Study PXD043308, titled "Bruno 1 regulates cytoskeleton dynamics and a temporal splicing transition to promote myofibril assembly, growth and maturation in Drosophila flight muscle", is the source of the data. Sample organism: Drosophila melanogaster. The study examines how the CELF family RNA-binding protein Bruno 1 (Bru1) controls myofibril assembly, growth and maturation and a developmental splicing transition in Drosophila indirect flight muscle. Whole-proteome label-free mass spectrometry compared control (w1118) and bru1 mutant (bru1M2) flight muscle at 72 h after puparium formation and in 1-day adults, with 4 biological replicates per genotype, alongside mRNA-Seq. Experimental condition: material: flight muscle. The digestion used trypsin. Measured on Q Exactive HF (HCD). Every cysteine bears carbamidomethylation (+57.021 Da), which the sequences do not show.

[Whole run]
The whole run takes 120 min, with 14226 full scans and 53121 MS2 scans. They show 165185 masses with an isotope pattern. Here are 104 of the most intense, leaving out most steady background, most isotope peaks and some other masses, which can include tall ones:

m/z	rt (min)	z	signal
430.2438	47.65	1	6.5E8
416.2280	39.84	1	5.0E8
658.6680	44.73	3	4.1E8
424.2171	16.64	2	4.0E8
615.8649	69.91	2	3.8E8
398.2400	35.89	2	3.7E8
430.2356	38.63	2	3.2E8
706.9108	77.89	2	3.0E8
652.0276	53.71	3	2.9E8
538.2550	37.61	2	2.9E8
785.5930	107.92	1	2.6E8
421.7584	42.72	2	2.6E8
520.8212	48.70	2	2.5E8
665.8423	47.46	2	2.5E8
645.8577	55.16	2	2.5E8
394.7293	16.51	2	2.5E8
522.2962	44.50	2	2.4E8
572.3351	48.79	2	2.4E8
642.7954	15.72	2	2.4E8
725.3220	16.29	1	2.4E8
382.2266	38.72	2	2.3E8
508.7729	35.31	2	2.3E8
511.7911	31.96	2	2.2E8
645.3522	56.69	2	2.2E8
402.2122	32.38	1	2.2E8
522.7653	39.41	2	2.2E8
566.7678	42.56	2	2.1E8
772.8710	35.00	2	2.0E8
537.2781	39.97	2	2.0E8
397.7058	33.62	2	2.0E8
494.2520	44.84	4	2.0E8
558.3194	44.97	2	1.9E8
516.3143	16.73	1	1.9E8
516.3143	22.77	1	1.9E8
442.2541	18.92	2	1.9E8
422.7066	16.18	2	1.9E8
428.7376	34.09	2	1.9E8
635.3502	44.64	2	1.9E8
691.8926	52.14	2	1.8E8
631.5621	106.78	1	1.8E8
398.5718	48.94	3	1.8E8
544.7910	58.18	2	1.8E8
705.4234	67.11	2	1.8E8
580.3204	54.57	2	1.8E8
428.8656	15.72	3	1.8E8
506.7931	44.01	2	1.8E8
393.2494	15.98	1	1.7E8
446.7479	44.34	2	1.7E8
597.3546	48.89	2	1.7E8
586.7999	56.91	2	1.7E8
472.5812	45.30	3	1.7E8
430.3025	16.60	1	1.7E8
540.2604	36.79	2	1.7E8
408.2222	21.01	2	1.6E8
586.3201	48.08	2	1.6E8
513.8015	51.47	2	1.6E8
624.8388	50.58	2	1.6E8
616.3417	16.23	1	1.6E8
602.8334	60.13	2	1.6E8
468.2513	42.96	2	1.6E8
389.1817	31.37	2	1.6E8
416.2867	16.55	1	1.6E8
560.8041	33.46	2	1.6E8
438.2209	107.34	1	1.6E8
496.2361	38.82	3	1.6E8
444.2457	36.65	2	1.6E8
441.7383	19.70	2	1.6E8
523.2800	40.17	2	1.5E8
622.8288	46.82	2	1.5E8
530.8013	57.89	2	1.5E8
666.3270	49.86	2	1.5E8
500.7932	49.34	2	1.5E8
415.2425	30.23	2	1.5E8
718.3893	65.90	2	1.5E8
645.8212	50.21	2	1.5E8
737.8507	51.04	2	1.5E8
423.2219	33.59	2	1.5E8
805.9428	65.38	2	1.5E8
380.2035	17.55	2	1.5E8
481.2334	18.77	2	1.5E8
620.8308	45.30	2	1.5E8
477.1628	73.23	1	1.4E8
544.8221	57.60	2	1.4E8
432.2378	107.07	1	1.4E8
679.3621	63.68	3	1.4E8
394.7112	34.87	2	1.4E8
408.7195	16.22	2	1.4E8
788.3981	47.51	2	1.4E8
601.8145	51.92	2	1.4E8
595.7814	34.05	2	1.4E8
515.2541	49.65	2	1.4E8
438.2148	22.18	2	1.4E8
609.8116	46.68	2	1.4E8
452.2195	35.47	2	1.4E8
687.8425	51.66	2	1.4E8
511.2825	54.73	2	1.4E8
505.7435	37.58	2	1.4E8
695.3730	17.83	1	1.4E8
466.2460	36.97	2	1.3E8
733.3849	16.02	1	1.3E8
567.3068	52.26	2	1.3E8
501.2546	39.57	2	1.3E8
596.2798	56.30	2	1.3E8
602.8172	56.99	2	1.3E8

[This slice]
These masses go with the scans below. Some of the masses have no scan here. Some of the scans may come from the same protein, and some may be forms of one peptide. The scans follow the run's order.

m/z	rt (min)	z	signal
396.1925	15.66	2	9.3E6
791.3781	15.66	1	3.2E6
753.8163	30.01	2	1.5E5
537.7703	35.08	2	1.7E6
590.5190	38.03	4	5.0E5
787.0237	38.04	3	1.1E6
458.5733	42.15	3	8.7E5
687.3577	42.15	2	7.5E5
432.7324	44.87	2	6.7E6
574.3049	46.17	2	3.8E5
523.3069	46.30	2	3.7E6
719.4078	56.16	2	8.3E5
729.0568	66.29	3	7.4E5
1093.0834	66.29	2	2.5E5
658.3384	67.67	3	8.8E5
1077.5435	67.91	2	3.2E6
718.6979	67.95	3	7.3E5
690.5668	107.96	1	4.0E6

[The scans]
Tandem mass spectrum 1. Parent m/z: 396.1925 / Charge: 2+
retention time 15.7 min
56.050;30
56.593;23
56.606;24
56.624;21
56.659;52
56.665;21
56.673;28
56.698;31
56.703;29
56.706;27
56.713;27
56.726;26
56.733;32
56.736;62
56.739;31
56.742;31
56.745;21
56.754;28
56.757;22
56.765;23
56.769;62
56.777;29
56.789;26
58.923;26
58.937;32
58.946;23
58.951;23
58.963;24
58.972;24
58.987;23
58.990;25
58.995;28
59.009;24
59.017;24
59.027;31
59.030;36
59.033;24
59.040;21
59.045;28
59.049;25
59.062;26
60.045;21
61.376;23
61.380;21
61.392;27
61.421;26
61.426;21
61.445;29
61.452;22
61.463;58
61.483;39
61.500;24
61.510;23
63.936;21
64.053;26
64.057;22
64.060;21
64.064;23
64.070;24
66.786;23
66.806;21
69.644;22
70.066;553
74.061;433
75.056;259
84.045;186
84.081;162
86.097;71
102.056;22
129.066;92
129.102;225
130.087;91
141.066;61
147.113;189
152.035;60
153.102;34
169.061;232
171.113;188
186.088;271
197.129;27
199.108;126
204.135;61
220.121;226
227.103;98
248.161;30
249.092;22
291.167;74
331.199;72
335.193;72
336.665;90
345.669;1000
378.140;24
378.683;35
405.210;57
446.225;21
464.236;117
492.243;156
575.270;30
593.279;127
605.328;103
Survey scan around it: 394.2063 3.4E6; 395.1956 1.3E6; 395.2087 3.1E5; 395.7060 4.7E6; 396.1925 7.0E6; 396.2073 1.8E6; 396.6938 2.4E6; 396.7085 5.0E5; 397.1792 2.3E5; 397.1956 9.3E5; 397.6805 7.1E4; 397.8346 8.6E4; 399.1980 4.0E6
Interpretation: TPEESTK [99%]
Source protein: Leucine-rich PPR motif-containing protein, mitochondrial (bsf, Q9VJ86)
Assignments: y1 at 147.113, y2 at 248.161, y3 at 335.193, y4 at 464.236, y5 at 593.279, y6^2 at 345.669, b2 at 199.108, y1-H2O at 129.102, y1-NH3 at 130.087, y4-H2O at 446.225, y5-H2O at 575.270, y6-H2O^2 at 336.665, a1 at 74.061, a2 at 171.113, internal-PE at 227.103, imm(S) at 60.045, imm(P) at 70.066, imm(E-H2O) at 84.045, imm(K-NH3) at 84.081, imm(E) at 102.056
Apparently also in the isolation window: GQLSNSGK (2+), giving b2 at 186.088, y2 at 204.135, y3 at 291.167, y4 at 405.210, y5 at 492.243, y6 at 605.328

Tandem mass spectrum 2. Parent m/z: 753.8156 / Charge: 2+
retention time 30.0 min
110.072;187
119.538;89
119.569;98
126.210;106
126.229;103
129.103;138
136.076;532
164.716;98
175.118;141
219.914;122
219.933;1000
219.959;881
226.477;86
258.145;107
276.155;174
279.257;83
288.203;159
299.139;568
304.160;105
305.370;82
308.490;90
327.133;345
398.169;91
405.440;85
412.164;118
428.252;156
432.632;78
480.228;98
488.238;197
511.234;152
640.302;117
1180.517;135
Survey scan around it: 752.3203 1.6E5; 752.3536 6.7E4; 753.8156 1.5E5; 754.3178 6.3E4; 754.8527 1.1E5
Interpretation: YYAEM[Oxidation]CGKPDEK [90%]
Source protein: AT28824p (Pgm2a, Q86NU8)
Assignments: y2 at 276.155, y4 at 488.238, y10 at 1180.517, b2 at 327.133, b3 at 398.169, y1-H2O at 129.103, y2-H2O at 258.145, a2 at 299.139, imm(Y) at 136.076

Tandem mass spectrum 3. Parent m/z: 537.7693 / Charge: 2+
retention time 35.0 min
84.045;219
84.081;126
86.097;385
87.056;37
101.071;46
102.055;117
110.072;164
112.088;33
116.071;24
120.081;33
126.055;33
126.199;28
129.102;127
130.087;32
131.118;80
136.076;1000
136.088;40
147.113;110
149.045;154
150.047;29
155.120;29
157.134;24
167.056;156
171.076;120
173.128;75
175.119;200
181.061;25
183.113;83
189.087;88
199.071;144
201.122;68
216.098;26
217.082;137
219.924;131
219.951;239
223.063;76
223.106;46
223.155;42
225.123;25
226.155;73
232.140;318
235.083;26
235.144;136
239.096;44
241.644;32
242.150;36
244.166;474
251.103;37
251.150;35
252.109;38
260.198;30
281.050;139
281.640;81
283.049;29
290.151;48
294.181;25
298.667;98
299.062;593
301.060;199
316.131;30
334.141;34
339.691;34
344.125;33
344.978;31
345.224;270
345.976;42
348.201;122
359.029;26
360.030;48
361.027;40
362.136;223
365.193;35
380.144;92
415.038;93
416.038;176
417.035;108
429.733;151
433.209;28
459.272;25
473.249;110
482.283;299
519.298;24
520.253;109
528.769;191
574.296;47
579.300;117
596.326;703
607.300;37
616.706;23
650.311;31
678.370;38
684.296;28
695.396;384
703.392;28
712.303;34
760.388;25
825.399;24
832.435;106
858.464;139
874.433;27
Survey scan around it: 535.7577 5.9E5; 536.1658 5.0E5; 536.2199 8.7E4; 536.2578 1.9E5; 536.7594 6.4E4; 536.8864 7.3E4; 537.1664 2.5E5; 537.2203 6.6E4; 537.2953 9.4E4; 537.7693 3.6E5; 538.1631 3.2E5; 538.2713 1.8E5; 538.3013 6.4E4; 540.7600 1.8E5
Interpretation: ESYVNHLGR [99%]
Source protein: GH08048p (Dmel\CG1774, Q9V9W4)
Assignments: y1 at 175.119, y2 at 232.140, y3 at 345.224, y4 at 482.283, y4^2 at 241.644, y5 at 596.326, y5^2 at 298.667, y6 at 695.396, y6^2 at 348.201, y7 at 858.464, y7^2 at 429.733, y8^2 at 473.249, b2 at 217.082, b3 at 380.144, y5-NH3 at 579.300, y5-NH3^2 at 290.151, y6-NH3 at 678.370, y6-NH3^2 at 339.691, b2-H2O at 199.071, b3-H2O at 362.136, b6-H2O at 712.303, a1 at 102.055, a2 at 189.087, p-H2O^2 at 528.769, internal-SY-CO at 223.106, internal-HL-CO at 223.155, internal-SY at 251.103, internal-HL at 251.150, internal-NH at 252.109, internal-NHL at 365.193, imm(E-H2O) at 84.045, imm(L/I) at 86.097, imm(N) at 87.056, imm(H) at 110.072, imm(R-NH3) at 112.088, imm(Y) at 136.076

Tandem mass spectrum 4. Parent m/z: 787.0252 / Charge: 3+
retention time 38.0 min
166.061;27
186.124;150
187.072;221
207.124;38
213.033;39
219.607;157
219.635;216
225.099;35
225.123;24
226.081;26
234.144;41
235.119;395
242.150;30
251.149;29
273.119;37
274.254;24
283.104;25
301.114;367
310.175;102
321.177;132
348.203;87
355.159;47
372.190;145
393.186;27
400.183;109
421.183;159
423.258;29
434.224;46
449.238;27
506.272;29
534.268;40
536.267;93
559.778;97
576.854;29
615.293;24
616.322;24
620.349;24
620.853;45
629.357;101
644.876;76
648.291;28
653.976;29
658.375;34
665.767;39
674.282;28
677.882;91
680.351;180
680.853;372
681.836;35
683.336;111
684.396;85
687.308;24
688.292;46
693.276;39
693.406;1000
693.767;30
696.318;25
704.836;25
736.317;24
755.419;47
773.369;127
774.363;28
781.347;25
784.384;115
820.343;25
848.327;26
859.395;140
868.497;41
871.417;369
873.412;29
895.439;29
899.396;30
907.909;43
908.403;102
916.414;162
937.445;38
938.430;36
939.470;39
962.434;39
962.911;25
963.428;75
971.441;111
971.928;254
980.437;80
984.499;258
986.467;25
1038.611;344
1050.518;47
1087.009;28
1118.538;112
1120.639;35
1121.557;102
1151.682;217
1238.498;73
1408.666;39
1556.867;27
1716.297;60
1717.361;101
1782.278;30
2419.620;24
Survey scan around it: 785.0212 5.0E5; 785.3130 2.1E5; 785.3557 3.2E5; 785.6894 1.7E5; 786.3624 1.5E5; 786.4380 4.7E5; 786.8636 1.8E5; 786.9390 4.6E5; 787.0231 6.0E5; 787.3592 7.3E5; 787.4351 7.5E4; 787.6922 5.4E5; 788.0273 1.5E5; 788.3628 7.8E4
Interpretation: GENVQNGDHSEAHLSTFSQSSK [99%]
Source protein: Isoform B of Protein hu-li tai shao (hts, Q02645-2) (or a close relative)
Assignments: y2 at 234.144, y3 at 321.177, y4 at 449.238, y4^2 at 225.123, y5 at 536.267, y6 at 683.336, y7 at 784.384, y8 at 871.417, y9 at 984.499, y10 at 1121.557, y13 at 1408.666, y13^2 at 704.836, y14^2 at 773.369, y16^2 at 859.395, y17^2 at 916.414, y18^2 at 980.437, y20^2 at 1087.009, b2 at 187.072, b3 at 301.114, b4 at 400.183, b12 at 1238.498, b13^2 at 688.292, y13-NH3^2 at 696.318, y17-NH3^2 at 907.909, y18-H2O^2 at 971.441, y18-NH3^2 at 971.928, b3-H2O at 283.104, b14-NH3^2 at 736.317, a3 at 273.119, a4 at 372.190, p-NH3^3 at 781.347

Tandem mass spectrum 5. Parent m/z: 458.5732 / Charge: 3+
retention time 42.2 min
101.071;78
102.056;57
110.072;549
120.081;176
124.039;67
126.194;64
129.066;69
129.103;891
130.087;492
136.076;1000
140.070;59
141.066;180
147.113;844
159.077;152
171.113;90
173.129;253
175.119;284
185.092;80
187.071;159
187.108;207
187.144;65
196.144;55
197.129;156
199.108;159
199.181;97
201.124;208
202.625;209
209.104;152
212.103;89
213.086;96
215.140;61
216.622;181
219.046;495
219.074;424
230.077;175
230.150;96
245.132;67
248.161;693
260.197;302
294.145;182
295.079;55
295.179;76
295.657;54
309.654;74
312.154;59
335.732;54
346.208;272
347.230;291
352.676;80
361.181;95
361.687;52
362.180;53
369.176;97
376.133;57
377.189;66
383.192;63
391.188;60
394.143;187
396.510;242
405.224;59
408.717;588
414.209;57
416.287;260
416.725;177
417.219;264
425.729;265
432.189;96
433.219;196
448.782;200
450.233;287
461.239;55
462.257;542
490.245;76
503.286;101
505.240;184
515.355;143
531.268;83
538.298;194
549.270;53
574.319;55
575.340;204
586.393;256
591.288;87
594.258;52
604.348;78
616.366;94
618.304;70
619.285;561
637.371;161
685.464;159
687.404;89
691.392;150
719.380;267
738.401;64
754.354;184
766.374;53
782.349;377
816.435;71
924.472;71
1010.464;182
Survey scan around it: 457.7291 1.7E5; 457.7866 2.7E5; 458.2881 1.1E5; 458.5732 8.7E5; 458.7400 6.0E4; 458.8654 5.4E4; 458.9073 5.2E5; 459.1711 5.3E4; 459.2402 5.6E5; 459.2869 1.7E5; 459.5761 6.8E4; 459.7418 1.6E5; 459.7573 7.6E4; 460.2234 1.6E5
Interpretation: QLAHGEYIDVTK [99%]
Source protein: GH08048p (Dmel\CG1774, Q9V9W4)
Assignments: y1 at 147.113, y2 at 248.161, y3 at 347.230, y4 at 462.257, y5 at 575.340, y6 at 738.401, y8 at 924.472, y9^2 at 531.268, y1-H2O at 129.103, y1-NH3 at 130.087, y2-H2O at 230.150, b3-H2O at 295.179, b4-NH3 at 433.219, b4-H2O^2 at 216.622, b5-NH3 at 490.245, b5-H2O^2 at 245.132, b6-H2O at 618.304, b6-NH3 at 619.285, b6-H2O^2 at 309.654, b7-NH3 at 782.349, b7-H2O^2 at 391.188, b9-NH3 at 1010.464, b9-H2O^2 at 505.240, a1 at 101.071, imm(E) at 102.056, imm(H) at 110.072, imm(Y) at 136.076

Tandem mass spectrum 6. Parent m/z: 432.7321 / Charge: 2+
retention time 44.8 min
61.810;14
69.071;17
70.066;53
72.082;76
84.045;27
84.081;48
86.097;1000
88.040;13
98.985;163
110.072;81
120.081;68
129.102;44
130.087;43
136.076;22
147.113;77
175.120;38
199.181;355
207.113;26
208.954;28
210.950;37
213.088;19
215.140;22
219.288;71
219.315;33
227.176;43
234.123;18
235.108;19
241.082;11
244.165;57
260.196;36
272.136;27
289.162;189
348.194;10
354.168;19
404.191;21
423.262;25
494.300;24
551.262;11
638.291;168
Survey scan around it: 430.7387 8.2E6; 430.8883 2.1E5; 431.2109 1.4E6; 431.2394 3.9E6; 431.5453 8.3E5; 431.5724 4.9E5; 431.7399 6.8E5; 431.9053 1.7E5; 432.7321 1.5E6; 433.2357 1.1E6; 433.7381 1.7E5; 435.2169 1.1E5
Interpretation: LISFDNR [99%]
Source protein: Leucine-rich PPR motif-containing protein, mitochondrial (bsf, Q9VJ86)
Assignments: y1 at 175.120, y2 at 289.162, y3 at 404.191, y4 at 551.262, y5 at 638.291, b2 at 227.176, y2-NH3 at 272.136, a2 at 199.181, internal-SF-CO at 207.113, internal-SF at 235.108, internal-ISF at 348.194, imm(L/I) at 86.097, imm(D) at 88.040, imm(F) at 120.081

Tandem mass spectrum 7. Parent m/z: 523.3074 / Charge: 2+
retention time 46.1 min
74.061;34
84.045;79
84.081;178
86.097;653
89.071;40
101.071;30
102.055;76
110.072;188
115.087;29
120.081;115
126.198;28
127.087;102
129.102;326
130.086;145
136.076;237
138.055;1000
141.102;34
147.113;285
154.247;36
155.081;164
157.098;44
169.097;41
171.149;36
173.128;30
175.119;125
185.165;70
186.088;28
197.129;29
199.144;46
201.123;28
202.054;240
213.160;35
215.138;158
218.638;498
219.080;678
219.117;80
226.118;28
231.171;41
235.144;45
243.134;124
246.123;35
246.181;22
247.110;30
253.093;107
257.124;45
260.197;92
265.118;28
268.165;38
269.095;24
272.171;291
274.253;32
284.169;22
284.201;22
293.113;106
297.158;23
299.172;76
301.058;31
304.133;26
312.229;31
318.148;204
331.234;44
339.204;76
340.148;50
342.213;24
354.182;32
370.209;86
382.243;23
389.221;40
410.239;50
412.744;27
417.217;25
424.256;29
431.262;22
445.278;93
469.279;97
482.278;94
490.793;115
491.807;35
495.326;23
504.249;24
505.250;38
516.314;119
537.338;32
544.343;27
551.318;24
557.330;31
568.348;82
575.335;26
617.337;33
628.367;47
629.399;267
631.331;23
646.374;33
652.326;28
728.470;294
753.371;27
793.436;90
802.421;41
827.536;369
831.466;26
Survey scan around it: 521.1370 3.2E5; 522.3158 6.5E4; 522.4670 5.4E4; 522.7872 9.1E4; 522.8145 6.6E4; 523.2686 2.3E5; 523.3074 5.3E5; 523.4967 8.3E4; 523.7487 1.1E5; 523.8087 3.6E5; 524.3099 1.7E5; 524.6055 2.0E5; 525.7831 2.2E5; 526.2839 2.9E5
Interpretation: AM[Oxidation]VVLANAIK [99%]
Source protein: Leucine-rich PPR motif-containing protein, mitochondrial (bsf, Q9VJ86)
Assignments: y1 at 147.113, y2 at 260.197, y3 at 331.234, y4 at 445.278, y5 at 516.314, y6 at 629.399, y7 at 728.470, y8 at 827.536, b2 at 219.080, b3 at 318.148, b4 at 417.217, y1-H2O at 129.102, y1-NH3 at 130.086, b2-CH4SO at 155.081, b6-CH4SO at 537.338, a4 at 389.221, internal-ANA at 257.124, internal-LAN at 299.172, internal-VVL at 312.229, internal-LANA at 370.209, imm(K-NH3) at 84.081, imm(L/I) at 86.097

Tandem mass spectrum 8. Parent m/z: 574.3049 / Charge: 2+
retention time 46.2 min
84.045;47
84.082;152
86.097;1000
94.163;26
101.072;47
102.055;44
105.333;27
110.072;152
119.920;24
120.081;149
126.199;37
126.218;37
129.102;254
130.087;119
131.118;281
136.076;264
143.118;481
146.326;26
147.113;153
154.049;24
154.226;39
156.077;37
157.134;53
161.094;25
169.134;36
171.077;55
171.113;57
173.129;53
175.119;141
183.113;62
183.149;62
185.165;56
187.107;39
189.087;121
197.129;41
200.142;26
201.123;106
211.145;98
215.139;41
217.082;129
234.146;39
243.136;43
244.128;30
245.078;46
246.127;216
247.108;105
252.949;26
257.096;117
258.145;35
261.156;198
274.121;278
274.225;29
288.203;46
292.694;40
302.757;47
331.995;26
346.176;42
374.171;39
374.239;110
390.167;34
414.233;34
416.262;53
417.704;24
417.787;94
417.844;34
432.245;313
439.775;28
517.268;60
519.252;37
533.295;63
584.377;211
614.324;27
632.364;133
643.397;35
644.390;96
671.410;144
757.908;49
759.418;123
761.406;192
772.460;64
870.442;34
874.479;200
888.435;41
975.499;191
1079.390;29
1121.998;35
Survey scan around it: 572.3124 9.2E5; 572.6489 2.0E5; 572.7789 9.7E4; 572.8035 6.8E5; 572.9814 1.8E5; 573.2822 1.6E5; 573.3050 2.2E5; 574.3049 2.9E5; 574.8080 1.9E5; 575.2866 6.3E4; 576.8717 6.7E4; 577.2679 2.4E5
Interpretation: LCIEVTPTSK [99%]
Source protein: Protein Pixie (pix, Q9VSS1)
Assignments: y1 at 147.113, y2 at 234.146, y4 at 432.245, y5 at 533.295, y6 at 632.364, y7 at 761.406, y8 at 874.479, b2 at 274.121, y1-H2O at 129.102, y1-NH3 at 130.087, y4-H2O at 414.233, y5-H2O^2 at 258.145, a2 at 246.127, imm(E-H2O) at 84.045, imm(K-NH3) at 84.082, imm(L/I) at 86.097, imm(E) at 102.055

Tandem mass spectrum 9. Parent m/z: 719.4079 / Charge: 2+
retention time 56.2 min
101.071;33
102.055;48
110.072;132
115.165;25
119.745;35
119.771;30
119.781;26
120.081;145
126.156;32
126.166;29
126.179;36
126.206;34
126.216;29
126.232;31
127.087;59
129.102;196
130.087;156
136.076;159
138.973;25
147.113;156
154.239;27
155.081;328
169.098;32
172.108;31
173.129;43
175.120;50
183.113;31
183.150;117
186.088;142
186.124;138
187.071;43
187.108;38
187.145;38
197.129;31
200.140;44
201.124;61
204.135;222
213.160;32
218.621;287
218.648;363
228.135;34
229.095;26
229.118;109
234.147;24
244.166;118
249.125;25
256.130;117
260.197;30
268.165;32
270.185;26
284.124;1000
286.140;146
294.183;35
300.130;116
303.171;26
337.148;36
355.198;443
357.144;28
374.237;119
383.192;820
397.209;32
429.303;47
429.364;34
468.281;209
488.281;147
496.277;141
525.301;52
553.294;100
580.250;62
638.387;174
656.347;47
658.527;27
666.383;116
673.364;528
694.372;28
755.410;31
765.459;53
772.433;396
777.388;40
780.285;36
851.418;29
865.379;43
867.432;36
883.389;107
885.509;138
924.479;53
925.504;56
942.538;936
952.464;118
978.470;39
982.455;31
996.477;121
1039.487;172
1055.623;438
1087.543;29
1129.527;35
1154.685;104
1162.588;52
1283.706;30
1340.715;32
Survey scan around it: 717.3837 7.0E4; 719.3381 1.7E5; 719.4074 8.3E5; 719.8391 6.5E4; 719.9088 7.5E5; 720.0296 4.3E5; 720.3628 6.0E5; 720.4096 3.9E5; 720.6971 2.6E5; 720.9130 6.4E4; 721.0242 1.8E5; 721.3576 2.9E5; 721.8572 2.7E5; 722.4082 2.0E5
Interpretation: PGEVLGLVGQNGIGK [99%]
Source protein: Protein Pixie (pix, Q9VSS1)
Assignments: y1 at 147.113, y2 at 204.135, y4 at 374.237, y5 at 488.281, y7 at 673.364, y8 at 772.433, y9 at 885.509, y10 at 942.538, y11 at 1055.623, y12 at 1154.685, b2 at 155.081, b3 at 284.124, b4 at 383.192, b5 at 496.277, b6 at 553.294, b7 at 666.383, b8 at 765.459, y1-H2O at 129.102, y1-NH3 at 130.087, y2-H2O at 186.124, y2-NH3 at 187.108, y8-NH3 at 755.410, y10-NH3 at 925.504, a2 at 127.087, a3 at 256.130, a4 at 355.198, a5 at 468.281, a6 at 525.301, a7 at 638.387, internal-GQ at 186.088, internal-GE at 187.071, internal-EV-CO at 201.124, internal-VL at 213.160, internal-GIG at 228.135, internal-EV at 229.118, internal-GEV at 286.140, internal-GQN at 300.130, imm(Q) at 101.071, imm(E) at 102.055

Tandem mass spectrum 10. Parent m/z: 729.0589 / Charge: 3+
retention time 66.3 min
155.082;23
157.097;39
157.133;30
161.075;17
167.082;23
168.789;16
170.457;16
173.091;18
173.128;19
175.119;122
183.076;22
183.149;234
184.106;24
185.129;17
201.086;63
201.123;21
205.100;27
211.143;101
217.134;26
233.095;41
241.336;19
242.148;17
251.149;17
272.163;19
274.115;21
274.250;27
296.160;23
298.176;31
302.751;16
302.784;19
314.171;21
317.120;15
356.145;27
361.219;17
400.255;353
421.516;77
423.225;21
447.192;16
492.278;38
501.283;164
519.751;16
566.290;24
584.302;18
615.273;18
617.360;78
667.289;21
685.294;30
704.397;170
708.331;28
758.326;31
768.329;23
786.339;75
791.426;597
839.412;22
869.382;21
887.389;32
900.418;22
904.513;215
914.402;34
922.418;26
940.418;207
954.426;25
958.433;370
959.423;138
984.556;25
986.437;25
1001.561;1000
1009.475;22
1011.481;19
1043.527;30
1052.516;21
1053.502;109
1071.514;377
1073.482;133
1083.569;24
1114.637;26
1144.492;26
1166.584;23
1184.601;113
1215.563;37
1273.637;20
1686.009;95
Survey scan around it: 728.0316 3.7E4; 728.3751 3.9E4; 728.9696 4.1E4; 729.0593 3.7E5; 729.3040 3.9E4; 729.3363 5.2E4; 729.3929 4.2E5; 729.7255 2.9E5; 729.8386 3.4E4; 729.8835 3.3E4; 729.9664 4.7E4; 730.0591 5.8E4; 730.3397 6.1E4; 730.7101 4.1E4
Interpretation: TMLDSHTTAILPLSSSELIR [99%]
Source protein: GH08048p (Dmel\CG1774, Q9V9W4)
Assignments: y1 at 175.119, y5 at 617.360, y6 at 704.397, y7 at 791.426, y8 at 904.513, y9 at 1001.561, y9^2 at 501.283, y10 at 1114.637, b2 at 233.095, b6 at 685.294, b7 at 786.339, b8 at 887.389, b9 at 958.433, b10 at 1071.514, b11 at 1184.601, y9-H2O^2 at 492.278, b6-H2O at 667.289, b7-H2O at 768.329, b8-H2O at 869.382, b9-H2O at 940.418, b10-H2O at 1053.502, b11-H2O at 1166.584, a2 at 205.100, internal-TA-H2O at 155.082, internal-AI-CO at 157.133, internal-TA at 173.091, internal-LS-CO at 173.128, internal-LP-CO at 183.149, internal-AI at 185.129, internal-LS at 201.123, internal-LP at 211.143, internal-PLS at 298.176, internal-MLDS at 447.192
Apparently also in the isolation window: EALASDLM[Oxidation]GMFEK (2+), giving b2 at 201.086, b3 at 314.171, y3 at 423.225, y8 at 986.437, y10 at 1144.492

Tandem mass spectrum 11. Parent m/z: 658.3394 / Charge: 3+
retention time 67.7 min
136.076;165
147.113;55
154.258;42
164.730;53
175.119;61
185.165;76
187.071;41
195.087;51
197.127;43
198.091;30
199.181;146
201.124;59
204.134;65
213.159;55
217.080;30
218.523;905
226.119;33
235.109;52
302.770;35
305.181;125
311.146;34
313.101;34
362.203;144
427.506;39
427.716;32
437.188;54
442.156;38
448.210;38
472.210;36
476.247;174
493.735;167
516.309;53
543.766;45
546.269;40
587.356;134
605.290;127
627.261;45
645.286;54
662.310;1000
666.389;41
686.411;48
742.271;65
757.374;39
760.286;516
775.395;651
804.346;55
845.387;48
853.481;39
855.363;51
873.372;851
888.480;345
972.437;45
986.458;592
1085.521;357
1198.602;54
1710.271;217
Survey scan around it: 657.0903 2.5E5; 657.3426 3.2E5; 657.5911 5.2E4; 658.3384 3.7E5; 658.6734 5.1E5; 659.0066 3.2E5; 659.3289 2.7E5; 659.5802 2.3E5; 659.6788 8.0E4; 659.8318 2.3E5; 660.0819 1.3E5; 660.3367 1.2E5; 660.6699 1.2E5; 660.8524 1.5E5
Interpretation: GHFSDSEILVLLGENGTGK [99%]
Source protein: Protein Pixie (pix, Q9VSS1)
Assignments: y1 at 147.113, y2 at 204.134, y3 at 305.181, y4 at 362.203, y5 at 476.247, y6 at 605.290, y7 at 662.310, y8 at 775.395, y9 at 888.480, b2 at 195.087, b7 at 760.286, b8 at 873.372, b8^2 at 437.188, b9 at 986.458, b9^2 at 493.735, b10 at 1085.521, b11 at 1198.602, y7-NH3 at 645.286, y8-H2O at 757.374, b7-H2O at 742.271, b8-H2O at 855.363, internal-LV-CO at 185.165, internal-GE at 187.071, internal-LV at 213.159, internal-SE at 217.080, internal-FS at 235.109

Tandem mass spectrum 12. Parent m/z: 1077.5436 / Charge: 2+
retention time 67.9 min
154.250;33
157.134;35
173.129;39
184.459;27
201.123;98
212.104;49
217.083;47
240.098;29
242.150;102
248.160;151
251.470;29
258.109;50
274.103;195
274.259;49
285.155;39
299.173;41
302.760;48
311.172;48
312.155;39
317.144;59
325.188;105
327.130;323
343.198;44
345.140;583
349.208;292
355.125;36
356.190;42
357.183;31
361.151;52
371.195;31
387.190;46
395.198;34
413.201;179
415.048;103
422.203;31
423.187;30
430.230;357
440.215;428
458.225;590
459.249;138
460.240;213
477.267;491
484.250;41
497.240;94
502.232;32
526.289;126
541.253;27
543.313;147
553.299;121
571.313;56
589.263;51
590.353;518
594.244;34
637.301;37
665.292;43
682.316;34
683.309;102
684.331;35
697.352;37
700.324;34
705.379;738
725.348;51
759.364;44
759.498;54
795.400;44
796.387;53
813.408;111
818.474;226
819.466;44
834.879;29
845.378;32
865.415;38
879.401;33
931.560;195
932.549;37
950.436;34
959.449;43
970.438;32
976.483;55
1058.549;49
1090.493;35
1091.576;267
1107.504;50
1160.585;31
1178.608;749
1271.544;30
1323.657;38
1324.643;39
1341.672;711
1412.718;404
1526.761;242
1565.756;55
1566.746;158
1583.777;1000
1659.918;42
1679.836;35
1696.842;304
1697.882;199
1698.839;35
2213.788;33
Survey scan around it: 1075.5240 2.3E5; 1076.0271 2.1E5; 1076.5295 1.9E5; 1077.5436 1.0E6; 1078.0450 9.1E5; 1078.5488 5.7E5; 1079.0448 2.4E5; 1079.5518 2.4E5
Interpretation: ISEGAIGNAYSCLIDIQTTK [99%]
Source protein: Leucine-rich PPR motif-containing protein, mitochondrial (bsf, Q9VJ86)
Assignments: y2 at 248.160, y3 at 349.208, y4 at 477.267, y5 at 590.353, y6 at 705.379, y7 at 818.474, y8 at 931.560, y9 at 1091.576, y10 at 1178.608, y11 at 1341.672, y12 at 1412.718, y13 at 1526.761, y14 at 1583.777, y15 at 1696.842, b2 at 201.123, b4 at 387.190, b5 at 458.225, b6 at 571.313, b9 at 813.408, b10 at 976.483, y4-H2O at 459.249, y4-NH3 at 460.240, y10-H2O at 1160.585, y11-H2O at 1323.657, y11-NH3 at 1324.643, y14-H2O at 1565.756, y14-NH3 at 1566.746, y15-NH3 at 1679.836, b3-H2O at 312.155, b5-H2O at 440.215, b6-H2O at 553.299, b8-NH3 at 725.348, b9-H2O at 795.400, b9-NH3 at 796.387, b10-NH3 at 959.449, a2 at 173.129, a5 at 430.230, a6 at 543.313, internal-SE at 217.083, internal-EGA-H2O at 240.098, internal-IQ at 242.150, internal-EGA at 258.109, internal-SEG at 274.103, internal-IGN at 285.155, internal-GAIG at 299.173, internal-IQT-H2O at 325.188, internal-IQT at 343.198, internal-SEGA at 345.140, internal-EGAI at 371.195, internal-CLID at 502.232

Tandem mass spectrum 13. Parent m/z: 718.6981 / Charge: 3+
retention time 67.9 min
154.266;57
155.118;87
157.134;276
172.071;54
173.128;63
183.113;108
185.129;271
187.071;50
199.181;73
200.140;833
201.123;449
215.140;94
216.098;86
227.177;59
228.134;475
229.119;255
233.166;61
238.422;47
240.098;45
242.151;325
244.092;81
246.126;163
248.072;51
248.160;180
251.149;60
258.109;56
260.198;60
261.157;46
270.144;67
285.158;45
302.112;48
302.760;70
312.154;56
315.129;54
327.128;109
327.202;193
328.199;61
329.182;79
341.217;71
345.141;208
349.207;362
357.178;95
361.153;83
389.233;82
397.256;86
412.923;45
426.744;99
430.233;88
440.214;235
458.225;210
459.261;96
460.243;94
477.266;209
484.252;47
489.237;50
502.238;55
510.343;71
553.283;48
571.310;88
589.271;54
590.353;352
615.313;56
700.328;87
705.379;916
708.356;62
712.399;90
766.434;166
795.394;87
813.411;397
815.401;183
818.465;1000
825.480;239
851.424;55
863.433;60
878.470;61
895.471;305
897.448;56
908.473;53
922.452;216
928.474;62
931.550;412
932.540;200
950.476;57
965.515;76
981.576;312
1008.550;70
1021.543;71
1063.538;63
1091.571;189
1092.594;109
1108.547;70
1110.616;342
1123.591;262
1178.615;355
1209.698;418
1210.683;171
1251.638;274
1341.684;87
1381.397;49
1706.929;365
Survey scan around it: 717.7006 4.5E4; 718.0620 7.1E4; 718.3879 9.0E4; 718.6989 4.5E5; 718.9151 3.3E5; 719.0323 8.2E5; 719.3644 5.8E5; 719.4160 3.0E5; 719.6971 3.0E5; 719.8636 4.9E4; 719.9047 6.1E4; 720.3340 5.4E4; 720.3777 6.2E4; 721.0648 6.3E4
The same neutral mass as scan 12, in a different charge state and at about the same time. Shared peaks include scan 12's y4, y5, y6, y7, y8, y9, y10 and y11.
Interpretation: ISEGAIGNAYSCLIDIQTTK [99%]
Source protein: Leucine-rich PPR motif-containing protein, mitochondrial (bsf, Q9VJ86)
Assignments: y2 at 248.160, y3 at 349.207, y4 at 477.266, y5 at 590.353, y6 at 705.379, y7 at 818.465, y8 at 931.550, y9 at 1091.571, y10 at 1178.615, y11 at 1341.684, b2 at 201.123, b5 at 458.225, b6 at 571.310, b9 at 813.411, y4-H2O at 459.261, y4-NH3 at 460.243, b2-H2O at 183.113, b3-H2O at 312.154, b5-H2O at 440.214, b9-H2O at 795.394, a2 at 173.128, a5 at 430.233, internal-EGA-H2O at 240.098, internal-GAI at 242.151, internal-EGA at 258.109, internal-IGN at 285.158, internal-SEGA at 345.141, internal-DIQ at 357.178, internal-SCL at 361.153, internal-CLID at 502.238
Apparently also in the isolation window: NIVEGVLSDIHIK (2+), giving b2 at 228.134, y2 at 260.198, b3 at 327.202, y3 at 397.256, y4 at 510.343, y6 at 712.399, y7 at 825.480, y9 at 981.576, y10 at 1110.616

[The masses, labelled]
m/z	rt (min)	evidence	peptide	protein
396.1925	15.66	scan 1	TPEESTK	bsf
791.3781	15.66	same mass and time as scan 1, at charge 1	TPEESTK	bsf
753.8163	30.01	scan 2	YYAEM[Oxidation]CGKPDEK	Pgm2a
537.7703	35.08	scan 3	ESYVNHLGR	GH08048p (Q9V9W4)
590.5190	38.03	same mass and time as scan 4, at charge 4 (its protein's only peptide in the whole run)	GENVQNGDHSEAHLSTFSQSSK	hts (or a close relative) (rests on one peptide)
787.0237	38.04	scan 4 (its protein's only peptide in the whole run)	GENVQNGDHSEAHLSTFSQSSK	hts (or a close relative) (rests on one peptide)
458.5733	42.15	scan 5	QLAHGEYIDVTK	GH08048p (Q9V9W4)
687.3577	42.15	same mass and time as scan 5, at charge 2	QLAHGEYIDVTK	GH08048p (Q9V9W4)
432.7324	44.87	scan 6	LISFDNR	bsf
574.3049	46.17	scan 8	LCIEVTPTSK	pix
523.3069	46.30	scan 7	AM[Oxidation]VVLANAIK	bsf
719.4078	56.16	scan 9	PGEVLGLVGQNGIGK	pix
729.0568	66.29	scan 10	TMLDSHTTAILPLSSSELIR	GH08048p (Q9V9W4)
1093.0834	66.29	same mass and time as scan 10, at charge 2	TMLDSHTTAILPLSSSELIR	GH08048p (Q9V9W4)
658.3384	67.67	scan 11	GHFSDSEILVLLGENGTGK	pix
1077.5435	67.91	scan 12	ISEGAIGNAYSCLIDIQTTK	bsf
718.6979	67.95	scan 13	ISEGAIGNAYSCLIDIQTTK	bsf
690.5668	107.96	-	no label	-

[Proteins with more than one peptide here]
- Scans 1, 6, 7, 12 and 13: 4 peptides of Leucine-rich PPR motif-containing protein, mitochondrial (bsf, Q9VJ86). These scans cover residues 1170-1176, 1203-1209, 1309-1328 and 1334-1343 of its 1412 residues.
- Scans 3, 5 and 10: 3 peptides of GH08048p (Dmel\CG1774, Q9V9W4). These scans cover residues 102-130 and 211-222 of its 472 residues.
- Scans 8, 9 and 11: 3 peptides of Protein Pixie (pix, Q9VSS1). These scans cover residues 45-54, 110-124 and 375-393 of its 611 residues.